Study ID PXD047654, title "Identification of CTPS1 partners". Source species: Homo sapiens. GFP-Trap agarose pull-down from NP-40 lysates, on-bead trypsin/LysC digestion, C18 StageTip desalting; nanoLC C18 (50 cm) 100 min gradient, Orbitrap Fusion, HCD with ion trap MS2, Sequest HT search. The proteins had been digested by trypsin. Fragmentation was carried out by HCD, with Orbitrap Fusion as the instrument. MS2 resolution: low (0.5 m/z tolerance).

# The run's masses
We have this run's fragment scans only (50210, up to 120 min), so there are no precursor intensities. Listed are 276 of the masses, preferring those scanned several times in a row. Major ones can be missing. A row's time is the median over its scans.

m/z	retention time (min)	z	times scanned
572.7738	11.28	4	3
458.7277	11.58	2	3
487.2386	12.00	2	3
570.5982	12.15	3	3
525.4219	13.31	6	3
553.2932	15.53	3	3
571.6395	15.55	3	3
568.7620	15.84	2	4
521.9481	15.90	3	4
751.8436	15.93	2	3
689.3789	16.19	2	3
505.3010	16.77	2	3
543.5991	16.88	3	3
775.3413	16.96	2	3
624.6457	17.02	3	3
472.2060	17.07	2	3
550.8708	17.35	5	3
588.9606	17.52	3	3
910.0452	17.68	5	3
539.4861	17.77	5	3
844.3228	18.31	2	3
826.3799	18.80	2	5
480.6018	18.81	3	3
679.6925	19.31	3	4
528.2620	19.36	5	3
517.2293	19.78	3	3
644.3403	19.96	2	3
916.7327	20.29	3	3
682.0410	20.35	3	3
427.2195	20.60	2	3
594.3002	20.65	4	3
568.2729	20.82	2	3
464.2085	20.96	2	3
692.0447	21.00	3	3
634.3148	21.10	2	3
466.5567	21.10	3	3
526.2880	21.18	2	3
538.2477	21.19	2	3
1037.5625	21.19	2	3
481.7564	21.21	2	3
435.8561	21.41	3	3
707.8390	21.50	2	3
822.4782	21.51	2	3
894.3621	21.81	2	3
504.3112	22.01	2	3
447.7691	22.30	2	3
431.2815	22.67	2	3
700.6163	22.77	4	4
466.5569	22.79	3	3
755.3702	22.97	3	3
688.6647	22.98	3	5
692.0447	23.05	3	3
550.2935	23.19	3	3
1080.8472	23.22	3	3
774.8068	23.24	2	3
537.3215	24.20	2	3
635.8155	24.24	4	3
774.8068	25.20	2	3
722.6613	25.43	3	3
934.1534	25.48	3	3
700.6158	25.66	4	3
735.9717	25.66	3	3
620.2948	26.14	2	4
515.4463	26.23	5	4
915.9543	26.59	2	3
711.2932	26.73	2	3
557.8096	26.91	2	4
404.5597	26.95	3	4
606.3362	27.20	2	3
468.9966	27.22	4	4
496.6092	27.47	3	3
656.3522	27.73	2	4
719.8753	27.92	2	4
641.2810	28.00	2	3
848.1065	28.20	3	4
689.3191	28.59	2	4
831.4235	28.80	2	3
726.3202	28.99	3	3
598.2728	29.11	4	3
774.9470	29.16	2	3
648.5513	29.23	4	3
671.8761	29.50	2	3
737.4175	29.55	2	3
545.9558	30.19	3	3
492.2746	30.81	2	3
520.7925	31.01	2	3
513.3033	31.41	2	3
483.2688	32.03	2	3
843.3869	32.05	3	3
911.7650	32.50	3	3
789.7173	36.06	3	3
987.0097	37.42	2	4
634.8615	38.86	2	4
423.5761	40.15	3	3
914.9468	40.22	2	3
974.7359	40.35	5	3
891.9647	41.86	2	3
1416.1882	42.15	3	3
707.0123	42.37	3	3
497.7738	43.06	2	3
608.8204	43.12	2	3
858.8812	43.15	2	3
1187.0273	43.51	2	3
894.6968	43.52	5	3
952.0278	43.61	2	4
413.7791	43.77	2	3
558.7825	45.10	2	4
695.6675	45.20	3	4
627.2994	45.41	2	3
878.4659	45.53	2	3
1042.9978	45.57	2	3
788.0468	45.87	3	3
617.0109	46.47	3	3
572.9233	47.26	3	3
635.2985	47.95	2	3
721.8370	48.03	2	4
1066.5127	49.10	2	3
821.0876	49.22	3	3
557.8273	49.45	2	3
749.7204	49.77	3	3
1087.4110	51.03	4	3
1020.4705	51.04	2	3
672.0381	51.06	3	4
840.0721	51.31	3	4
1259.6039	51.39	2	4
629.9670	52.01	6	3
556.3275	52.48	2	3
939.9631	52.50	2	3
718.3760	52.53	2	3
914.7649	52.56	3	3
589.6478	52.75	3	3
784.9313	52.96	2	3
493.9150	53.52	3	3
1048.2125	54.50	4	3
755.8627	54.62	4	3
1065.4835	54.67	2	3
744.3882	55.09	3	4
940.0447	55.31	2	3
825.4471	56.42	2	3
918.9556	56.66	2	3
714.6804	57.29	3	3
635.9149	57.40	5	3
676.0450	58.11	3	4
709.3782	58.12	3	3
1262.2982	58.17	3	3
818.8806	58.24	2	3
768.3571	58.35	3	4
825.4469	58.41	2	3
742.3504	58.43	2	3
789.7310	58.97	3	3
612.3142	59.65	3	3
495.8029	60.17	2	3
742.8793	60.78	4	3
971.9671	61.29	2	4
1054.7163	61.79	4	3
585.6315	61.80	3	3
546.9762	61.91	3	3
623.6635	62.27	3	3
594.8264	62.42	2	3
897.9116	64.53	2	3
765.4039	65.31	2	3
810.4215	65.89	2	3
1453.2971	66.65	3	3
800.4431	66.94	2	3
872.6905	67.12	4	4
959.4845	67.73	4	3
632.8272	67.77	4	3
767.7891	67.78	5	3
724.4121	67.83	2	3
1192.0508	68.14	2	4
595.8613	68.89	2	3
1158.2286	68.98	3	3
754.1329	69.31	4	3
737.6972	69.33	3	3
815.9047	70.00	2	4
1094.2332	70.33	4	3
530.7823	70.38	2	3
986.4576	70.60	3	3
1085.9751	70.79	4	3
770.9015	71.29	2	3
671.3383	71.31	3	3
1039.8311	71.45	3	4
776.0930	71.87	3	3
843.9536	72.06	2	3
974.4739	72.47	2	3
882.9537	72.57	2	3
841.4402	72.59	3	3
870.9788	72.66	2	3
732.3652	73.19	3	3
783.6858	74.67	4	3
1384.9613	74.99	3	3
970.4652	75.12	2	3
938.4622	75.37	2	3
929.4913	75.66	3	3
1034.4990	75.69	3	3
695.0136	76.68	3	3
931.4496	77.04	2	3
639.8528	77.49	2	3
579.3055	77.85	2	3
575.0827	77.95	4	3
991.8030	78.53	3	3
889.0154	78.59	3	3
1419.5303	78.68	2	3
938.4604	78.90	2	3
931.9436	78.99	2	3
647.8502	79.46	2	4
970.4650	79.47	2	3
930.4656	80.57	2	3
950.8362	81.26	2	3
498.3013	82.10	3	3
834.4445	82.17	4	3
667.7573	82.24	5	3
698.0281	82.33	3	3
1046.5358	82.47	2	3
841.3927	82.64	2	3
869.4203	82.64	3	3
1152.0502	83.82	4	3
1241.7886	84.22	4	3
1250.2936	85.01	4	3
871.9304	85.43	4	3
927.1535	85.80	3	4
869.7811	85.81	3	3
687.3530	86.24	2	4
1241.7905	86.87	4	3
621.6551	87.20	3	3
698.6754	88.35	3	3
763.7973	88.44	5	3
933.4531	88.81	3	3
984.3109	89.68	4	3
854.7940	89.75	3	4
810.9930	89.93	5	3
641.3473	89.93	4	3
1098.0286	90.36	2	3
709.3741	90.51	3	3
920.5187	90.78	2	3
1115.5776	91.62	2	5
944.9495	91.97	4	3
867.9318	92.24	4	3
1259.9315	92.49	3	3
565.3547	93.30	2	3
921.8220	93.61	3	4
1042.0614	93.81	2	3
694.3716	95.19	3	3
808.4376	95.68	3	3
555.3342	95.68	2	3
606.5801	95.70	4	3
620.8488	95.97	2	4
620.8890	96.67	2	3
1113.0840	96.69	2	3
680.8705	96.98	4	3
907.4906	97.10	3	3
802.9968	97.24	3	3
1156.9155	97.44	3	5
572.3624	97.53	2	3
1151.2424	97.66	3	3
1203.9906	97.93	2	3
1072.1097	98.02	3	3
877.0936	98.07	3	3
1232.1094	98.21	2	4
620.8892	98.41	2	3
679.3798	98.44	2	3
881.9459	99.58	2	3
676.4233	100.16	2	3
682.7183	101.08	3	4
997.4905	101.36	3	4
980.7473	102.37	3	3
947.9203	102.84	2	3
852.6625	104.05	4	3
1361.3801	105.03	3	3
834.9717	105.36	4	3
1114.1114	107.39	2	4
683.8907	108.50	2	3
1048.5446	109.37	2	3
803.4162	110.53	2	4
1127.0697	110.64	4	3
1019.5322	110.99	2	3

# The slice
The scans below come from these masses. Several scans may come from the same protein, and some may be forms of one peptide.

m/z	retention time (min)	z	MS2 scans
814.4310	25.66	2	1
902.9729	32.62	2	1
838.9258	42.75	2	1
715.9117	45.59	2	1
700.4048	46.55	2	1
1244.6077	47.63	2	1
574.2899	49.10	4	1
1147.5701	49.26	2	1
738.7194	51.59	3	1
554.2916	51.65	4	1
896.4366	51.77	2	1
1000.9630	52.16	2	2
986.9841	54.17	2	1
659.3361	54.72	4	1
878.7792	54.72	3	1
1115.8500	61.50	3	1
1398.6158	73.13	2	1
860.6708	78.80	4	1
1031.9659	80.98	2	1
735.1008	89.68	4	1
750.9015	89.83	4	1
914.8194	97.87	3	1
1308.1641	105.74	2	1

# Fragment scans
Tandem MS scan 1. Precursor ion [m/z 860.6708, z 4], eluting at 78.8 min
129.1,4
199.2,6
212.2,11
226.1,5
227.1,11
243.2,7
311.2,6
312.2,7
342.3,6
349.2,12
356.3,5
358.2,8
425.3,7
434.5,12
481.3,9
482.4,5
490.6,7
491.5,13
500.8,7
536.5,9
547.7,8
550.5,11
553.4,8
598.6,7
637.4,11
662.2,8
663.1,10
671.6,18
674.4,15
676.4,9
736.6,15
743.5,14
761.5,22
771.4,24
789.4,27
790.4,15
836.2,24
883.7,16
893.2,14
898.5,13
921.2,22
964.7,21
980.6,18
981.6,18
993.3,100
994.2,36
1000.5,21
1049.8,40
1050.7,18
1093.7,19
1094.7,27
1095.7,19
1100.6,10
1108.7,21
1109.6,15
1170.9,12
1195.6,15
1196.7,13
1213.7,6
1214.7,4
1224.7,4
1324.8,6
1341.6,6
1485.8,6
Fragment assignments:
y3 349.2
y6 674.4
y7 761.5
y8 898.5
y10 1108.7
y11 1195.6
y11++ 598.6
y12 1324.8
y13++ 736.6
y16++ 893.2
b3 312.2
b7 676.4
b8 789.4
b10 1000.5
b10++ 500.8
b11++ 550.5
b12 1213.7
b13 1341.6
b13++ 671.6
b8-H2O 771.4
y12++ or y19+++ 663.1
y7-H2O or y21+++ 743.5
y19++ or b29+++ 993.3
b21-H2O++ or y20++ 1049.8
b8 iso1 790.4
y10 iso1 1109.6
y11 iso1 1196.7
b12 iso1 1214.7
Putative peptide: SSHYGGSLPNVNQIGSGLAEFQ[Deamidated]SPLHSPLDSSR (prob. 0.80) / SSHYGGSLPNVNQIGSGLAEFQSPLHSPLDSSR picked at isotope +1 (prob. 0.15)
A deamidated peptide is hard to tell from a heavier isotope of the unmodified one.

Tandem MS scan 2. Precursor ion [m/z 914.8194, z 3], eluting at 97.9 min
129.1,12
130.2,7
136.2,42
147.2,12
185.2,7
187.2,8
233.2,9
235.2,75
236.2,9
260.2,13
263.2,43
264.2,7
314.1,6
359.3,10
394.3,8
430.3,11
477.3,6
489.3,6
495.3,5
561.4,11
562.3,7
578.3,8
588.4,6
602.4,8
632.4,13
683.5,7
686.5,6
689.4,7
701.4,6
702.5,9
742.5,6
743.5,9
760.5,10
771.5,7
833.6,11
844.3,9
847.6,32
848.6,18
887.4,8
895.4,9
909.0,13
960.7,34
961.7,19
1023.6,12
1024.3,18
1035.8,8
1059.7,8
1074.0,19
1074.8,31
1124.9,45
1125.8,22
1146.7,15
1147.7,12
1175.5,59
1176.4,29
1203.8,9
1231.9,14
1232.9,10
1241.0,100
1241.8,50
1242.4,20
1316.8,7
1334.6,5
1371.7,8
Fragment assignments:
y1 147.2
y2 260.2
y3 359.3
y4 430.3
y5 561.4
y6 632.4
y7 760.5
y8 847.6
y9 960.7
y10 1059.7
y11 1146.7
y13 1316.8
y19++ 1023.6
y20++ 1074.0
y21++ 1124.9
y22++ 1175.5
y23++ 1241.0
b2 263.2
b3 394.3
b4 495.3
b23++ 1242.4
y1-H2O 129.1
y7-NH3 743.5
y23-H2O++ 1231.9
b4-H2O 477.3
b5-H2O 578.3
b15-H2O++ 833.6
a2 235.2
prec-H2O+++ 909.0
imm(Y) 136.2
y8 iso1 848.6
y9 iso1 961.7
y11 iso1 1147.7
Putative peptide: YVMTTTTLERTEGLSVLSQAMAVIK (prob. 0.99)

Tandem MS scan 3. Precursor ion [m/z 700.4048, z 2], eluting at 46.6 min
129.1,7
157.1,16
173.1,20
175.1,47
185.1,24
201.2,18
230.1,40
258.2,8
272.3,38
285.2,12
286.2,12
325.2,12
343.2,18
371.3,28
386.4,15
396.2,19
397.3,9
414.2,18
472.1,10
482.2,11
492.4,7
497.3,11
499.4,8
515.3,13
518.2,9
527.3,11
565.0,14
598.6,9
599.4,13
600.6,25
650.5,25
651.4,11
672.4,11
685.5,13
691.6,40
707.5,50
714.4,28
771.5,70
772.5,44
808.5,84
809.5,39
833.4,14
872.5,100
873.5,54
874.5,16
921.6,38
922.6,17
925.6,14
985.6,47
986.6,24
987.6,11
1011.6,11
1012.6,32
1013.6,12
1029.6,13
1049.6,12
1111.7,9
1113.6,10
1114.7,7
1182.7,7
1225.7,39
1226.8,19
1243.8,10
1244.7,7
Fragment assignments:
y1 175.1
y7 772.5
y9++ 472.1
y10 1029.6
y11++ 565.0
y12++ 600.6
b2 201.2
b3 272.3
b4 371.3
b6 515.3
b8 685.5
b13 1225.7
y1-H2O 157.1
y5-NH3 599.4
y9-NH3 925.6
y10-H2O 1011.6
y10-NH3 1012.6
y12-NH3 1182.7
b6-H2O 497.3
a2 173.1
a4 343.2
prec-H2O++ 691.6
y10-NH3 iso1 1013.6
b13 iso1 1226.8
Putative peptide: SLAVSGLGVIGRDR (prob. 0.99)

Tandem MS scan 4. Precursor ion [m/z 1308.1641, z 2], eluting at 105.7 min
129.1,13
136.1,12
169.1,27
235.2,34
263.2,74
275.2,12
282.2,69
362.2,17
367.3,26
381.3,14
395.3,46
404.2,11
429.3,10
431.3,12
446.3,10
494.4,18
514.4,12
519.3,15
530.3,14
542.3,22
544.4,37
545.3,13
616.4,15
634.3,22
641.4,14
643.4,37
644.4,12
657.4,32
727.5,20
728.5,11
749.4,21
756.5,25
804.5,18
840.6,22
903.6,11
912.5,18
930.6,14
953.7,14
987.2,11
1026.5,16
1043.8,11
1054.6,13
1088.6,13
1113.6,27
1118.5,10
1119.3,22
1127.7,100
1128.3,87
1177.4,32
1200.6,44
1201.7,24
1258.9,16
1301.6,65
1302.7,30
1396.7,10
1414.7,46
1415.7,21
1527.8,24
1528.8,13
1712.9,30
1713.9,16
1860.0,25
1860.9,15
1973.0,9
Fragment assignments:
y2 275.2
y3 404.2
y4 519.3
y5 634.3
y6 749.4
y7 912.5
y8 1026.5
y9 1113.6
y10 1200.6
y11 1301.6
y12 1414.7
y13 1527.8
y15 1712.9
y16 1860.0
y16++ 930.6
y17 1973.0
y17++ 987.2
y18++ 1043.8
y20++ 1127.7
y21++ 1177.4
y22++ 1258.9
b2 263.2
b3 362.2
b5 530.3
b6 643.4
b7 756.5
b8 903.6
b10 1088.6
y1-H2O 129.1
y5-H2O 616.4
y12-H2O 1396.7
a2 235.2
a4 431.3
imm(Y) 136.1
b6 iso1 644.4
y11 iso1 1302.7
y12 iso1 1415.7
y13 iso1 1528.8
y15 iso1 1713.9
y16 iso1 1860.9
Putative peptide: VYVPALIFGQLLTSSNYDDDEKK (prob. 0.99)

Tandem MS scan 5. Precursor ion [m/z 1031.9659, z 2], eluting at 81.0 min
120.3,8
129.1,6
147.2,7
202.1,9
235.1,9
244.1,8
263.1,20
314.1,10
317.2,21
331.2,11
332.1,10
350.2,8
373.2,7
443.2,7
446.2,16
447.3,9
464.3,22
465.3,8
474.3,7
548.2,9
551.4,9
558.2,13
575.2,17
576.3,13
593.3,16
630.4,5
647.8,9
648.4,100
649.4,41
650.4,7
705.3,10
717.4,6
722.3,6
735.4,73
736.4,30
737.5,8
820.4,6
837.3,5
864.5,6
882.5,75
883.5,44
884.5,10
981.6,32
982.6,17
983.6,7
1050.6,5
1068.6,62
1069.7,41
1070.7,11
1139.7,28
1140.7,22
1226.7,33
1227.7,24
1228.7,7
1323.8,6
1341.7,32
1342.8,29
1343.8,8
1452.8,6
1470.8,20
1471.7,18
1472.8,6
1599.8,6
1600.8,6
Fragment assignments:
y1 147.2
y3 317.2
y5 551.4
y6 648.4
y7 735.4
y8 882.5
y9 981.6
y10 1068.6
y11 1139.7
y12 1226.7
y13 1341.7
y14 1470.8
b2 263.1
b3 350.2
b5 593.3
b6 722.3
b7 837.3
y1-H2O 129.1
y6-H2O 630.4
y7-H2O 717.4
y8-H2O 864.5
y10-H2O 1050.6
y13-H2O 1323.8
y14-H2O 1452.8
b4-H2O 446.2
b5-H2O 575.2
b6-NH3 705.3
b7-NH3 820.4
a2 235.1
y4 or b4 464.3
y6 iso1 649.4
y7 iso1 736.4
y8 iso1 883.5
y9 iso1 982.6
y10 iso1 1069.7
y11 iso1 1140.7
y12 iso1 1227.7
y13 iso1 1342.8
y14 iso1 1471.7
Putative peptide: FDSNEEDSASVFSPSFGLK (prob. 0.99)

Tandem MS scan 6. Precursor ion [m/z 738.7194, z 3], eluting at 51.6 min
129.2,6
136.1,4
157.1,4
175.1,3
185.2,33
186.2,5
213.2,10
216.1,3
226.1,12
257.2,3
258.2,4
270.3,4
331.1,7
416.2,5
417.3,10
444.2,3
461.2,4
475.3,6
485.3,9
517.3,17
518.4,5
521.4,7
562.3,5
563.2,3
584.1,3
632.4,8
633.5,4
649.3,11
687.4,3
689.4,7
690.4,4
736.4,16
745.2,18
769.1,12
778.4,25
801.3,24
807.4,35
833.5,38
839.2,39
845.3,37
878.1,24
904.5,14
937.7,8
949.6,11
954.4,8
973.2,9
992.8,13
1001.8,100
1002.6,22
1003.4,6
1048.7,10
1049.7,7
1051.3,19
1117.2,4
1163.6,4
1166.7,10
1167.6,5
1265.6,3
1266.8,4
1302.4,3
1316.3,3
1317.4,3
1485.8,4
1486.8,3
Fragment assignments:
y3 416.2
y4 517.3
y5 632.4
y8 949.6
y8++ 475.3
y9 1048.7
y10 1163.6
y16++ 973.2
y16+++ 649.3
y17++ 1001.8
y18++ 1051.3
b2 213.2
b3 270.3
b10 1166.7
b10++ 584.1
b11 1265.6
y1-H2O 129.2
y17-H2O++ 992.8
a2 185.2
imm(Y) 136.1
y4 iso1 518.4
y9 iso1 1049.7
b10 iso1 1167.6
Putative peptide: LVGYTVRFDDVTSEDTRIK (prob. 0.99)

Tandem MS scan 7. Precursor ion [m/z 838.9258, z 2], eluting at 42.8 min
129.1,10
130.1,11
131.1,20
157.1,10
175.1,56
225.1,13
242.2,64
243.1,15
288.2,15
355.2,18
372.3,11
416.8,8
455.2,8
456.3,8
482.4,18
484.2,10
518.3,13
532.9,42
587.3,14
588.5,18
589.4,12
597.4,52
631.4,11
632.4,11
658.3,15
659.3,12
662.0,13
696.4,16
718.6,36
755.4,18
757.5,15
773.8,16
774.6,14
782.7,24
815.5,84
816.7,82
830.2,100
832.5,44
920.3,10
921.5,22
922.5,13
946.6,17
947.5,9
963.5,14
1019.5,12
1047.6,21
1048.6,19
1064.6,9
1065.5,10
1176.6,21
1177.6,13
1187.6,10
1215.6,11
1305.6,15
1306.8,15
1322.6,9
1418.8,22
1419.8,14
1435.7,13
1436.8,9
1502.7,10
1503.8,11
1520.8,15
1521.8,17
Fragment assignments:
y1 175.1
y7 832.5
y7++ 416.8
y8 963.5
y8++ 482.4
y9 1064.6
y9++ 532.9
y10++ 597.4
y11 1322.6
y11++ 662.0
y12 1435.7
y12++ 718.6
y13++ 782.7
b2 242.2
b3 355.2
b4 484.2
b13 1502.7
y1-H2O 157.1
y5-NH3 631.4
y7-NH3 815.5
y9-NH3 1047.6
y10-NH3 1176.6
y11-NH3 1305.6
b2-NH3 225.1
b6-H2O 696.4
a4 456.3
prec-H2O++ 830.2
y10-NH3 iso1 1177.6
y11-NH3 iso1 1306.8
y12 iso1 1436.8
b13 iso1 1503.8
Putative peptide: LQLEETMPSPYGRR (prob. 0.99)

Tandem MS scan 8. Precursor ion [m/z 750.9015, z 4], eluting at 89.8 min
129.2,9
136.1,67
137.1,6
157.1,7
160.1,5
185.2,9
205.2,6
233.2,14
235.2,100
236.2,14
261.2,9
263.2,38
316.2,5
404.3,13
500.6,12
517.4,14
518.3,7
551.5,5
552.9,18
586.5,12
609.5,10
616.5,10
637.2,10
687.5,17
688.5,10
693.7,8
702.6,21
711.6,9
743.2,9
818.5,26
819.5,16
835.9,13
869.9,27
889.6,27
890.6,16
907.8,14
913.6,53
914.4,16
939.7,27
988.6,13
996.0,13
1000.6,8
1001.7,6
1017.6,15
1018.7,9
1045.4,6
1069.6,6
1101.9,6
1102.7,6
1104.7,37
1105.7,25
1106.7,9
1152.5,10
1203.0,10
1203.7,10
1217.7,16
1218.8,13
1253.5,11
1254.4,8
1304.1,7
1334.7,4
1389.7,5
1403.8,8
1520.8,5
Fragment assignments:
y3 404.3
y4 517.4
y5 616.5
y6 687.5
y7 818.5
y8 889.6
y9 1017.6
y10 1104.7
y10++ 552.9
y11 1217.7
y11++ 609.5
y13 1403.8
y13++ 702.6
y19++ 1045.4
y20++ 1101.9
y21++ 1152.5
y22++ 1203.0
y23++ 1253.5
y23+++ 835.9
y24++ 1304.1
y24+++ 869.9
y25+++ 913.6
b2 263.2
y1-H2O 129.2
y9-NH3 1000.6
y13-H2O++ 693.7
b17-H2O++ 939.7
a2 235.2
imm(Y) 136.1
y6 iso1 688.5
y7 iso1 819.5
y8 iso1 890.6
y9 iso1 1018.7
y10 iso1 1105.7
y11 iso1 1218.8
Putative peptide: YVMTTTTLERTEGLSVLSQAMAVIKEK picked at isotope +1 (prob. 0.99)

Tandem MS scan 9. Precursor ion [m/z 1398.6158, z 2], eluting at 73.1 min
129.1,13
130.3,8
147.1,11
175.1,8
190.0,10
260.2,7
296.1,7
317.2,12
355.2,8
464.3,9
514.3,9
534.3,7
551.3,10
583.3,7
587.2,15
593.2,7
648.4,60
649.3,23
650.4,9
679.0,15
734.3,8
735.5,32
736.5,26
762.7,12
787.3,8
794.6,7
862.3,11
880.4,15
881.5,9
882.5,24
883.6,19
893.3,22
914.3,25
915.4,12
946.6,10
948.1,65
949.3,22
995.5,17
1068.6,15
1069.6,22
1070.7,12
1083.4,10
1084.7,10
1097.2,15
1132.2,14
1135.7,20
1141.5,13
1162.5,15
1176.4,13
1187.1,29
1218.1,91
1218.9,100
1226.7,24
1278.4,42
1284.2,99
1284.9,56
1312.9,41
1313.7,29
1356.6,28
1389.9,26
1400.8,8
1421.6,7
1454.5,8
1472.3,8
Fragment assignments:
y1 147.1
y2 260.2
y3 317.2
y4 464.3
y5 551.3
y6 648.4
y7 735.5
y8 882.5
y10 1068.6
y12 1226.7
b8 880.4
b9 995.5
b13 1454.5
y1-H2O 129.1
b6-H2O 587.2
b8-H2O 862.3
y6 iso1 649.3
b8 iso1 881.5
Putative peptide: SEDDSAKFDSNEEDSASVFSPSFGLK picked at isotope +1 (prob. 0.99)

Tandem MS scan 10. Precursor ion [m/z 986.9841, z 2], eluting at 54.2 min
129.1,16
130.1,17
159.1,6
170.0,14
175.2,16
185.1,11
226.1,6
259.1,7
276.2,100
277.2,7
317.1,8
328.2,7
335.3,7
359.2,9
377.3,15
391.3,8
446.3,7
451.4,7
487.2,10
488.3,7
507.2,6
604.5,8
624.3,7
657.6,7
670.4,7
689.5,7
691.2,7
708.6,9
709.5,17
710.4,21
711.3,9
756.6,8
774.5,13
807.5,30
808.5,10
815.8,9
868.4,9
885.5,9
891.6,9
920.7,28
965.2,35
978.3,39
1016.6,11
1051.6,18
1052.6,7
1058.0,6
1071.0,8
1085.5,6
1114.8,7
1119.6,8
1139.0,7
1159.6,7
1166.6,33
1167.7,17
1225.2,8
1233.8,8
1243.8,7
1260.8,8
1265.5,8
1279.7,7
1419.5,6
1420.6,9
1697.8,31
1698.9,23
Compared with scan 6, this peptide measures about 241.18 Da lighter. Shared peaks include scan 6's b10. Shifted by that mass: that scan's y3 to 175.2 (y1 here), y4 to 276.2 (y2 here), y5 to 391.3 (y3 here), y9 to 807.5 (y7 here).
Fragment assignments:
y1 175.2
y2 276.2
y3 391.3
y7 807.5
b9 1051.6
b10 1166.6
b15 1697.8
y2-NH3 259.1
a2 185.1
prec-H2O++ 978.3
y7 iso1 808.5
b9 iso1 1052.6
b10 iso1 1167.7
b15 iso1 1698.9
Putative peptide: LVGYTVRFDDVTSEDTR (prob. 0.90)

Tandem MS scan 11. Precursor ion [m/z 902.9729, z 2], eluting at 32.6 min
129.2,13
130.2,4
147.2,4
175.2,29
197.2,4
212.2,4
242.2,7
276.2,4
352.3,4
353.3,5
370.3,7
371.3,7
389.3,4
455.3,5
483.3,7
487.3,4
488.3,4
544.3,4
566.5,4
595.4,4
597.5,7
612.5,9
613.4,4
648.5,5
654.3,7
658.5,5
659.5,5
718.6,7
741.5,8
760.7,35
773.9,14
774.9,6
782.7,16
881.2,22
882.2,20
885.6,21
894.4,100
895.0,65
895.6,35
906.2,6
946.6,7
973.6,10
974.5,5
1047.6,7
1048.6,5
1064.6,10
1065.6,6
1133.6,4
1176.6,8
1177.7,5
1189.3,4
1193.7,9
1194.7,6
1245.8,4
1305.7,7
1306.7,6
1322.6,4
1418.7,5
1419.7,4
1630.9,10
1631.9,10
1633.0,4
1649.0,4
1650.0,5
Relative to scan 7, the neutral mass is about 128.09 Da heavier. Recurring here: that scan's y1, y9, y10++, y11 and y13++. Moved by the same mass: scan 7's b3 to 483.3 (b4 here), b4 to 612.5 (b5 here), b13 to 1630.9 (b14 here).
Fragment assignments:
y1 175.2
y5 648.5
y9 1064.6
y10 1193.7
y10++ 597.5
y11 1322.6
y13++ 782.7
b2 242.2
b4 483.3
b5 612.5
b6 741.5
b8 973.6
b8++ 487.3
b14 1630.9
y8-NH3 946.6
y9-NH3 1047.6
y10-NH3 1176.6
y11-NH3 1305.7
y12-NH3 1418.7
b3-H2O 352.3
b3-NH3 353.3
b5-NH3 595.4
a4 455.3
prec-H2O++ 894.4
b5 iso1 613.4
b8 iso1 974.5
y9-NH3 iso1 1048.6
y9 iso1 1065.6
y10-NH3 iso1 1177.7
y10 iso1 1194.7
y11-NH3 iso1 1306.7
y12-NH3 iso1 1419.7
b14 iso1 1631.9
Putative peptide: KLQLEETMPSPYGRR (prob. 0.99)

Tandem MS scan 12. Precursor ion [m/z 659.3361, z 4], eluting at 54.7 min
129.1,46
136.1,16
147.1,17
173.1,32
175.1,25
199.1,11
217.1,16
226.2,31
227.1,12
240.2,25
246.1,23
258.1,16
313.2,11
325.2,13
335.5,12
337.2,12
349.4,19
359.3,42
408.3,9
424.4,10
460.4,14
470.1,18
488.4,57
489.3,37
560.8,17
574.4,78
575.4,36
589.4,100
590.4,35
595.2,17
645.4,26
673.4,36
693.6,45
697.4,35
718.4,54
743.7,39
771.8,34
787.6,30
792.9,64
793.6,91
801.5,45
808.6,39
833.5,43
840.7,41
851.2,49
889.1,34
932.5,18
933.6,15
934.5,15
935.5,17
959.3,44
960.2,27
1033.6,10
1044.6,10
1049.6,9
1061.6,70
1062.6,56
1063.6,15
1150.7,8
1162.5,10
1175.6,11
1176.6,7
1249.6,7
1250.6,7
Fragment assignments:
y1 175.1
y2 246.1
y3 359.3
y4 488.4
y5 589.4
y6 718.4
y7 833.5
y8 934.5
y9 1049.6
y10 1150.7
y11 1249.6
y14++ 787.6
b3 313.2
b4 460.4
b5 574.4
b6 673.4
b6++ 337.2
b7 801.5
b8 932.5
b9 1061.6
b12++ 693.6
b14++ 793.6
b15++ 851.2
b17++ 959.3
b9-NH3 1044.6
a1 129.1
a6 645.4
b5 iso1 575.4
y5 iso1 590.4
b9 iso1 1062.6
y11 iso1 1250.6
Putative peptide: RGVFNVQMEPKVVTDTDETELAR (prob. 0.99)

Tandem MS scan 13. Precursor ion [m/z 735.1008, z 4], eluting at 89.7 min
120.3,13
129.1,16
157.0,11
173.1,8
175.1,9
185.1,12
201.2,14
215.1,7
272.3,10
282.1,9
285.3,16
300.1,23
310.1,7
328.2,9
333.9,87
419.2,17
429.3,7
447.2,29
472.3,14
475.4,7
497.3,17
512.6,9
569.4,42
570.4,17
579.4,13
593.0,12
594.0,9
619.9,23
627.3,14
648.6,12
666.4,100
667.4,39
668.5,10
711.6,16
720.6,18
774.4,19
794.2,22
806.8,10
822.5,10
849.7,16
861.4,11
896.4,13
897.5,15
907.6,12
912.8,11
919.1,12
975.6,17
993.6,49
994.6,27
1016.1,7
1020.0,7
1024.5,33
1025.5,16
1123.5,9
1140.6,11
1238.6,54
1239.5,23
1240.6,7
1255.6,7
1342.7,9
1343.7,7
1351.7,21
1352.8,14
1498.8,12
Fragment assignments:
y1 175.1
y2 272.3
y4 472.3
y5 569.4
y5++ 285.3
y6 666.4
y6++ 333.9
y8 896.4
y9 993.6
y9++ 497.3
y10 1140.6
y11 1255.6
y12 1342.7
y13++ 720.6
y14++ 794.2
b5 579.4
b7 822.5
b9 1024.5
b10 1123.5
b11 1238.6
b11++ 619.9
b12 1351.7
b13 1498.8
y9-H2O 975.6
y13-H2O++ 711.6
b3-NH3 300.1
b4-NH3 447.2
imm(F) 120.3
y5 iso1 570.4
y6 iso1 667.4
y9 iso1 994.6
b9 iso1 1025.5
b11 iso1 1239.5
y12 iso1 1343.7
b12 iso1 1352.8
Putative peptide: KTSFDQDSDVDIFPSDFPTEPPSLPR (prob. 0.99)

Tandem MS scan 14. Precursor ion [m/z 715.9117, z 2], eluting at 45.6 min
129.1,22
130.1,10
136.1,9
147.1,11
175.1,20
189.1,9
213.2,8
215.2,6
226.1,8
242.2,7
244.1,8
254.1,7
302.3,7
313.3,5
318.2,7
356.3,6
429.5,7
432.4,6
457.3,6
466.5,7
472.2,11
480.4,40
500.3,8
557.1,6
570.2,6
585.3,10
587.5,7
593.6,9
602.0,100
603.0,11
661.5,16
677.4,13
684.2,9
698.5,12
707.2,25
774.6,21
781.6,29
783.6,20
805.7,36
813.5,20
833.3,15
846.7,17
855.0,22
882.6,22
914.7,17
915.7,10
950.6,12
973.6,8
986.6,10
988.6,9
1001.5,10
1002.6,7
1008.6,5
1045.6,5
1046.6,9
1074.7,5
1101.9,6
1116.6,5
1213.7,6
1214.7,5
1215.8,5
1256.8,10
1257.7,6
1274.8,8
Fragment assignments:
y1 175.1
y3 432.4
y7 846.7
y8++ 480.4
y9 1074.7
y10++ 602.0
b4 472.2
b5 585.3
b6 684.2
b11 1256.8
y2-H2O 313.3
prec-H2O++ 707.2
b11 iso1 1257.7
Putative peptide: LDKDIVALMTRR (prob. 0.99)

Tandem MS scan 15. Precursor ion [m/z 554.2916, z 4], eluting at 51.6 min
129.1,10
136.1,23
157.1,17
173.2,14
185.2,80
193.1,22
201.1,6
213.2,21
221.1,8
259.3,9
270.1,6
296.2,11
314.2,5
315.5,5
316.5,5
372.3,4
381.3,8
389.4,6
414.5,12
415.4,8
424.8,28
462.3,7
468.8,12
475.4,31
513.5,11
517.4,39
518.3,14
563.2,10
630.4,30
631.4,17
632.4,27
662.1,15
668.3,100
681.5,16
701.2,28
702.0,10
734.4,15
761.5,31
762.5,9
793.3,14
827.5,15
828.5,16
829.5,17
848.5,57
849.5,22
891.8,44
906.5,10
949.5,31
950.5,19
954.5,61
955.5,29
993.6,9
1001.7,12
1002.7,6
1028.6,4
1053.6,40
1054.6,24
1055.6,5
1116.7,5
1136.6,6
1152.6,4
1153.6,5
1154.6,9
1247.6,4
The same neutral mass as scan 6, in a different charge state and at about the same time. Recurring here: scan 6's b2, b3, y4, y5, y8, y8++ and y17++.
Fragment assignments:
y4 517.4
y4++ 259.3
y5 632.4
y6 761.5
y6++ 381.3
y7 848.5
y7++ 424.8
y8 949.5
y8++ 475.4
y15++ 891.8
y17++ 1001.7
y17+++ 668.3
y18+++ 701.2
b2 213.2
b3 270.1
b8++ 468.8
y1-H2O 129.1
b11-H2O 1247.6
a2 185.2
imm(Y) 136.1
y4 iso1 518.3
y6 iso1 762.5
y8 iso1 950.5
Putative peptide: LVGYTVRFDDVTSEDTRIK (prob. 0.99)

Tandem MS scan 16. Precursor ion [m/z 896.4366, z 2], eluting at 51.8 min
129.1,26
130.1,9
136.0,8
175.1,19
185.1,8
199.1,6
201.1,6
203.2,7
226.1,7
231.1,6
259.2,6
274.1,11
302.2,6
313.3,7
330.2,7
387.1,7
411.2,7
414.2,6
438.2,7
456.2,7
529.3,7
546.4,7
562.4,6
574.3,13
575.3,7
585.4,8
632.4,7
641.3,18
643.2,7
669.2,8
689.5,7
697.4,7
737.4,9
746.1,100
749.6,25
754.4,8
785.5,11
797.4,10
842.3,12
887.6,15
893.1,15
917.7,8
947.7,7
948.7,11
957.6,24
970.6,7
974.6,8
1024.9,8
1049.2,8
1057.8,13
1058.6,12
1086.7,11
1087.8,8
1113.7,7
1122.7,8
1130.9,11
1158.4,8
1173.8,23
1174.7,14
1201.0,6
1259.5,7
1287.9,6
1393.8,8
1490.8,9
Fragment assignments:
y1 175.1
y4 529.3
y6 785.5
y8 957.6
y9 1086.7
y10 1173.8
y11++ 669.2
y12 1393.8
y12++ 697.4
y13 1490.8
y13++ 746.1
b2 302.2
b4 456.2
b4-H2O 438.2
a2 274.1
prec-H2O++ 887.6
imm(Y) 136.0
y9 iso1 1087.8
y10 iso1 1174.7
Putative peptide: DWPGYSEGDQQLLKR (prob. 0.99)

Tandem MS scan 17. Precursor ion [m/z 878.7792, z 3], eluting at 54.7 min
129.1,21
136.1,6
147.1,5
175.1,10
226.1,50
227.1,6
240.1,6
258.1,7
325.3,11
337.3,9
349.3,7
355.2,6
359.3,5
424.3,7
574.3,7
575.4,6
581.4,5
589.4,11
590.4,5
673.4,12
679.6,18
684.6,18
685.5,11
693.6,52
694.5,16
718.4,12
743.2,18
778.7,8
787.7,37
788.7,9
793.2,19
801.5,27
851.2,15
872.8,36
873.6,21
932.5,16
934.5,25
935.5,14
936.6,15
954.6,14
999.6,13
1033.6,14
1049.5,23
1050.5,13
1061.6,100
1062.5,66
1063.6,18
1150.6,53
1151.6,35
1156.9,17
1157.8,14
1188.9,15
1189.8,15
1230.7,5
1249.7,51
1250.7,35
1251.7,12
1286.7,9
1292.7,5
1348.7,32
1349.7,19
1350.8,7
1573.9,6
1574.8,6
Same neutral mass as scan 12, at another charge and at about the same time. Shared peaks include scan 12's y3, y5, y6, y8, y9, y10, y11 and y14++.
Fragment assignments:
y1 175.1
y3 359.3
y5 589.4
y6 718.4
y8 934.5
y9 1049.5
y10 1150.6
y11 1249.7
y12 1348.7
y14 1573.9
y14++ 787.7
b5 574.3
b6 673.4
b6++ 337.3
b7 801.5
b8 932.5
b9 1061.6
b11 1286.7
b12++ 693.6
b13++ 743.2
b15++ 851.2
b12-H2O++ 684.6
a1 129.1
a9 1033.6
prec-H2O+++ 872.8
y5 iso1 590.4
y8 iso1 935.5
y9 iso1 1050.5
b9 iso1 1062.5
y10 iso1 1151.6
y11 iso1 1250.7
y12 iso1 1349.7
y14 iso1 1574.8
Putative peptide: RGVFNVQMEPKVVTDTDETELAR (prob. 0.99)

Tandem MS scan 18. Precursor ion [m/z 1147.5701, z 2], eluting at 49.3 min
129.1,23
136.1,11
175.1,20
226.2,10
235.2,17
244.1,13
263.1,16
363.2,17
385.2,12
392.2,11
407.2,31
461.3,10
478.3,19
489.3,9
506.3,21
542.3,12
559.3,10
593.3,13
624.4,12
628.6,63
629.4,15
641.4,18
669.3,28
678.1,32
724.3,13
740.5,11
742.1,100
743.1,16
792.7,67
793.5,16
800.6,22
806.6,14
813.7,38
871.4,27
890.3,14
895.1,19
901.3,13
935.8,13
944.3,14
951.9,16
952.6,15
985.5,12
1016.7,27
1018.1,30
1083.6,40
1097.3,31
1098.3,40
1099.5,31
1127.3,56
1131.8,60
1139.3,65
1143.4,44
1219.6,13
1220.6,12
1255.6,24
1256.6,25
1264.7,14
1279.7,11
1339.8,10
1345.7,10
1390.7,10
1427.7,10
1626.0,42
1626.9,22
Fragment assignments:
y3 407.2
y6 806.6
y10 1264.7
y11 1427.7
y13 1626.0
y13++ 813.7
y14++ 895.1
y16++ 1016.7
y17++ 1098.3
b2 263.1
b3 392.2
b4 506.3
b5 669.3
b16++ 1018.1
y1-H2O 129.1
b4-NH3 489.3
a2 235.2
a4 478.3
a5 641.4
imm(Y) 136.1
y13 iso1 1626.9
Putative peptide: VYENYPTYDLTERKDFIK (prob. 0.99)

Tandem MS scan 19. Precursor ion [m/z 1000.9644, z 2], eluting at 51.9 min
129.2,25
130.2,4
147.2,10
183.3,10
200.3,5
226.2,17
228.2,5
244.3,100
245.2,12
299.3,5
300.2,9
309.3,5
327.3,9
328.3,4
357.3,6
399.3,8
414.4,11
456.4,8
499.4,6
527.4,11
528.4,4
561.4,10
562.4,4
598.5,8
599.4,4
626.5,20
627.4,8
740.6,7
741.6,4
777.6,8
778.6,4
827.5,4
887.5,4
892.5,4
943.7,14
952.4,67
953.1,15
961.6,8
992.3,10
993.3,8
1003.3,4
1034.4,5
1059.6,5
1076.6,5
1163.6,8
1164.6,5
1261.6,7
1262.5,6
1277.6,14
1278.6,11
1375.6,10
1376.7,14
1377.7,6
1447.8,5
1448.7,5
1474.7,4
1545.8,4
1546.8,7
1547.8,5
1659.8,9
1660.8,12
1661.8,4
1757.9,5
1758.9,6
Fragment assignments:
y1 147.2
y2 244.3
y3 357.3
y4 414.4
y5 561.4
y7 777.6
y8 892.5
y9 1059.6
y11 1261.6
y12 1375.6
y13 1474.7
y14 1545.8
y16++ 887.5
b2 228.2
b3 327.3
b4 456.4
b5 527.4
b6 626.5
b7 740.6
b8 827.5
b16 1757.9
y1-H2O 129.2
y2-H2O 226.2
y9-H3PO4 961.6
y10-H3PO4 1076.6
y11-H3PO4 1163.6
y12-H3PO4 1277.6
y13-H3PO4 1376.7
y14-H3PO4 1447.8
b3-H2O 309.3
b15-H3PO4 1546.8
b16-H3PO4 1659.8
a2 200.3
a3 299.3
a5 499.4
a6 598.5
prec-H3PO4++ 952.4
prec-H2O++ 992.3
b5 iso1 528.4
y5 iso1 562.4
b6 iso1 627.4
b7 iso1 741.6
y7 iso1 778.6
y11-H3PO4 iso1 1164.6
y11 iso1 1262.5
y12-H3PO4 iso1 1278.6
y13-H3PO4 iso1 1377.7
y14-H3PO4 iso1 1448.7
b15-H3PO4 iso1 1547.8
b16 iso1 1758.9
Putative peptide: KVVEAVNSDS[Phospho]DSEFGIPK (prob. 0.90)

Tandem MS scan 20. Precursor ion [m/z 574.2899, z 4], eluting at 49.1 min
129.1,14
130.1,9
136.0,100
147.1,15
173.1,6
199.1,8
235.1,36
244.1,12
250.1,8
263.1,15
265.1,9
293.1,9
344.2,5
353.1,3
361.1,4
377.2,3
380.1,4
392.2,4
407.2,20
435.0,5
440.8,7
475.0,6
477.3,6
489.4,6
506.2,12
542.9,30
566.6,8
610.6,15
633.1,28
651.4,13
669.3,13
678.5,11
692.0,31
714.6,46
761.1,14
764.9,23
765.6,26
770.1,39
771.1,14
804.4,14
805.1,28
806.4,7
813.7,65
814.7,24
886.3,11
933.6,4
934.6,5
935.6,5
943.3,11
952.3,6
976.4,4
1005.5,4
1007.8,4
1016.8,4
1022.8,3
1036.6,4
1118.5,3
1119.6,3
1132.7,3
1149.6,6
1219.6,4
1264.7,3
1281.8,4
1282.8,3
Same neutral mass as scan 18, at another charge and at about the same time. Recurring here: scan 18's b3, b4, b5, y3, y6, y10, y13++ and y16++.
Fragment assignments:
y1 147.1
y3 407.2
y6 806.4
y8 1036.6
y9 1149.6
y10 1264.7
y10++ 633.1
y11++ 714.6
y12++ 764.9
y13++ 813.7
y13+++ 542.9
y15++ 952.3
y16++ 1016.8
b2 263.1
b3 392.2
b4 506.2
b5 669.3
y1-H2O 129.1
y9-NH3 1132.7
y13-H2O++ 804.4
b5-H2O 651.4
a2 235.1
imm(Y) 136.0
Putative peptide: VYENYPTYDLTERKDFIK (prob. 0.99)

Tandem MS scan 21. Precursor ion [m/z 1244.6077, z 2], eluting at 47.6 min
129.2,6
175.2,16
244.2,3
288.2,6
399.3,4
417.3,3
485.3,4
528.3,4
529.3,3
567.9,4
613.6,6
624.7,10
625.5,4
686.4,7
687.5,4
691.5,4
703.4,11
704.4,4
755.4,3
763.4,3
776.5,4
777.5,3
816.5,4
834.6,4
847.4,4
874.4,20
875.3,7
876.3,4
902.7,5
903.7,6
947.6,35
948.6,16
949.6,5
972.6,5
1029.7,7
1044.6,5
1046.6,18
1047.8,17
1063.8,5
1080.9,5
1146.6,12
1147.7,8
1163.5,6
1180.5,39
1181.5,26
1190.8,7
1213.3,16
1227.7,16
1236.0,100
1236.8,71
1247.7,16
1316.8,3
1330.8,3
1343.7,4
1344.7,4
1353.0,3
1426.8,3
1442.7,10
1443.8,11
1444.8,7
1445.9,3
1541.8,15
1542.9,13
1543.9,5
Fragment assignments:
y1 175.2
y6 703.4
y8 947.6
y11 1190.8
y22++ 1180.5
b3 399.3
b4 528.3
b9 972.6
b14 1426.8
b15 1541.8
y6-NH3 686.4
y9-H2O 1044.6
b7-H2O 755.4
prec-H2O++ 1236.0
y6 iso1 704.4
y8 iso1 948.6
b15 iso1 1542.9
Putative peptide: EIRESTGAQVQVAGDMLPNSTER (prob. 0.90)

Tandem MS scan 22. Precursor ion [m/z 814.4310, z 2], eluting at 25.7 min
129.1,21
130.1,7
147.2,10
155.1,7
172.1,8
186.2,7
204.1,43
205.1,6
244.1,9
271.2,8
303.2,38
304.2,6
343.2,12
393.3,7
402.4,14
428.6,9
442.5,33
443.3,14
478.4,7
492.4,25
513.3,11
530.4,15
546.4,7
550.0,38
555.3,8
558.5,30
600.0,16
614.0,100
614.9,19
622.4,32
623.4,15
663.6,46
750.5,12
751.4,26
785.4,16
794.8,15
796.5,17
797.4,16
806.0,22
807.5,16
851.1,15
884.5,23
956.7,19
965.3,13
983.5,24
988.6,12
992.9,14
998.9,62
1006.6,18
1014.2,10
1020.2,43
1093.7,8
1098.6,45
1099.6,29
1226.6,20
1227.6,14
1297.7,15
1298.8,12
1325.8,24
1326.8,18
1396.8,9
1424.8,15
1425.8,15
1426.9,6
Fragment assignments:
y1 147.2
y2 204.1
y3 303.2
y4 402.4
y5 530.4
y9 1006.6
b3 271.2
b6 622.4
b7 785.4
b7++ 393.3
b8 884.5
b9 983.5
b9++ 492.4
b10 1098.6
b10++ 550.0
b11 1226.6
b11++ 614.0
b12 1325.8
b12++ 663.6
b13 1424.8
y1-H2O 129.1
y2-H2O 186.2
y5-NH3 513.3
y9-H2O 988.6
a12 1297.7
a13 1396.8
b6 iso1 623.4
b10 iso1 1099.6
b11 iso1 1227.6
b12 iso1 1326.8
b13 iso1 1425.8
Putative peptide: GGRHVDYVVDQVVGK (prob. 0.99)

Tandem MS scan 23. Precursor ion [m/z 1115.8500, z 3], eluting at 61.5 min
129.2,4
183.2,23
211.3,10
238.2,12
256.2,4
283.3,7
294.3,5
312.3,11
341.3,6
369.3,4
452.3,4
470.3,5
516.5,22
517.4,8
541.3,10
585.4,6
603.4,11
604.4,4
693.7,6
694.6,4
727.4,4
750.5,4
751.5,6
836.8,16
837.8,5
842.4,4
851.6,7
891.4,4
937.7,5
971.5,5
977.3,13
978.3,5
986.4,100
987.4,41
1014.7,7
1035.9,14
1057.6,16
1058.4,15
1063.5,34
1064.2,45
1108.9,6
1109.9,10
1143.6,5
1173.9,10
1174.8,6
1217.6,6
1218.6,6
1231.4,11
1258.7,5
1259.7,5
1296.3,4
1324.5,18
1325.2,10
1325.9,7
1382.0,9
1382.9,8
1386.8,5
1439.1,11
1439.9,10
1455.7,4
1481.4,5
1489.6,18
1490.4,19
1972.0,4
Fragment assignments:
y5 516.5
y6 603.4
y7 750.5
y8 851.6
y9 1014.7
y10 1143.6
y11 1258.7
y12 1386.8
y13++ 751.5
y15++ 836.8
y17++ 937.7
y18++ 986.4
y20++ 1108.9
y21++ 1173.9
y22++ 1231.4
y24++ 1324.5
y25++ 1382.0
y26++ 1439.1
y27++ 1489.6
y29+++ 1063.5
b3 256.2
b4 369.3
b5 470.3
y6-H2O 585.4
b3-H2O 238.2
b5-H2O 452.3
b19-H2O++ 971.5
y18-H2O++ or y18-NH3++ 977.3
prec-H2O+++ 1109.9
y5 iso1 517.4
y6 iso1 604.4
y11 iso1 1259.7
Putative peptide: ASPITNDGEDEFVPSDGLDKDEYTFSPGKSK (prob. 0.99)

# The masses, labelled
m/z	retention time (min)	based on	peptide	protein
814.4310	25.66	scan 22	GGRHVDYVVDQVVGK	TOP2B
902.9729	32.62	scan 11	KLQLEETMPSPYGRR	TOP2B
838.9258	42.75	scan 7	LQLEETMPSPYGRR	TOP2B
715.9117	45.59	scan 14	LDKDIVALMTRR	TOP2B
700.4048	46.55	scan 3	SLAVSGLGVIGRDR	TOP2B
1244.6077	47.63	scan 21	EIRESTGAQVQVAGDMLPNSTER	PCBP1 (or a close relative)
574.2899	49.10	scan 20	VYENYPTYDLTERKDFIK	DEK
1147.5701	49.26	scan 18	VYENYPTYDLTERKDFIK	DEK
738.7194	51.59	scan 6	LVGYTVRFDDVTSEDTRIK	DHX33
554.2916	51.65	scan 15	LVGYTVRFDDVTSEDTRIK	DHX33
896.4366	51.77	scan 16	DWPGYSEGDQQLLKR	ELL
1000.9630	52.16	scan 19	KVVEAVNSDS[Phospho]DSEFGIPK	TOP2B
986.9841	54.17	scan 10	LVGYTVRFDDVTSEDTR	DHX33
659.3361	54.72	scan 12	RGVFNVQMEPKVVTDTDETELAR	EIF2S1
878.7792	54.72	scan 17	RGVFNVQMEPKVVTDTDETELAR	EIF2S1
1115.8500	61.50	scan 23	ASPITNDGEDEFVPSDGLDKDEYTFSPGKSK	TOP2B
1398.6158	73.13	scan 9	SEDDSAKFDSNEEDSASVFSPSFGLK picked at isotope +1	TOP2B
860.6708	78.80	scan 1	SSHYGGSLPNVNQIGSGLAEFQ[Deamidated]SPLHSPLDSSR (uncertain)	CRTC2
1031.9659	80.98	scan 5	FDSNEEDSASVFSPSFGLK	TOP2B
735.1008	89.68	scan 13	KTSFDQDSDVDIFPSDFPTEPPSLPR	TOP2B
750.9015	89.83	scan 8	YVMTTTTLERTEGLSVLSQAMAVIKEK picked at isotope +1	EIF2S1
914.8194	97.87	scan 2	YVMTTTTLERTEGLSVLSQAMAVIK	EIF2S1
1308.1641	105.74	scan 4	VYVPALIFGQLLTSSNYDDDEKK	TOP2B

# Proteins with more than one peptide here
- Scans 2, 8, 12 and 17: 3 peptides of Eukaryotic translation initiation factor 2 subunit 1 (EIF2S1, P05198). These scans cover residues 235-261 and 266-288 of its 315 residues.
- Scans 3, 4, 5, 7, 9, 11, 13, 14, 19, 22 and 23: 11 peptides of DNA topoisomerase 2-beta (TOP2B, Q02880). These scans cover residues 156-178, 252-263, 343-357, 488-501, 1227-1241, 1399-1429, 1457-1482, 1515-1532 and 1574-1599 of its 1626 residues.
- Scans 6, 10 and 15: 2 peptides of ATP-dependent RNA helicase DHX33 (DHX33, Q9H6R0). These scans cover residues 150-168 of its 707 residues.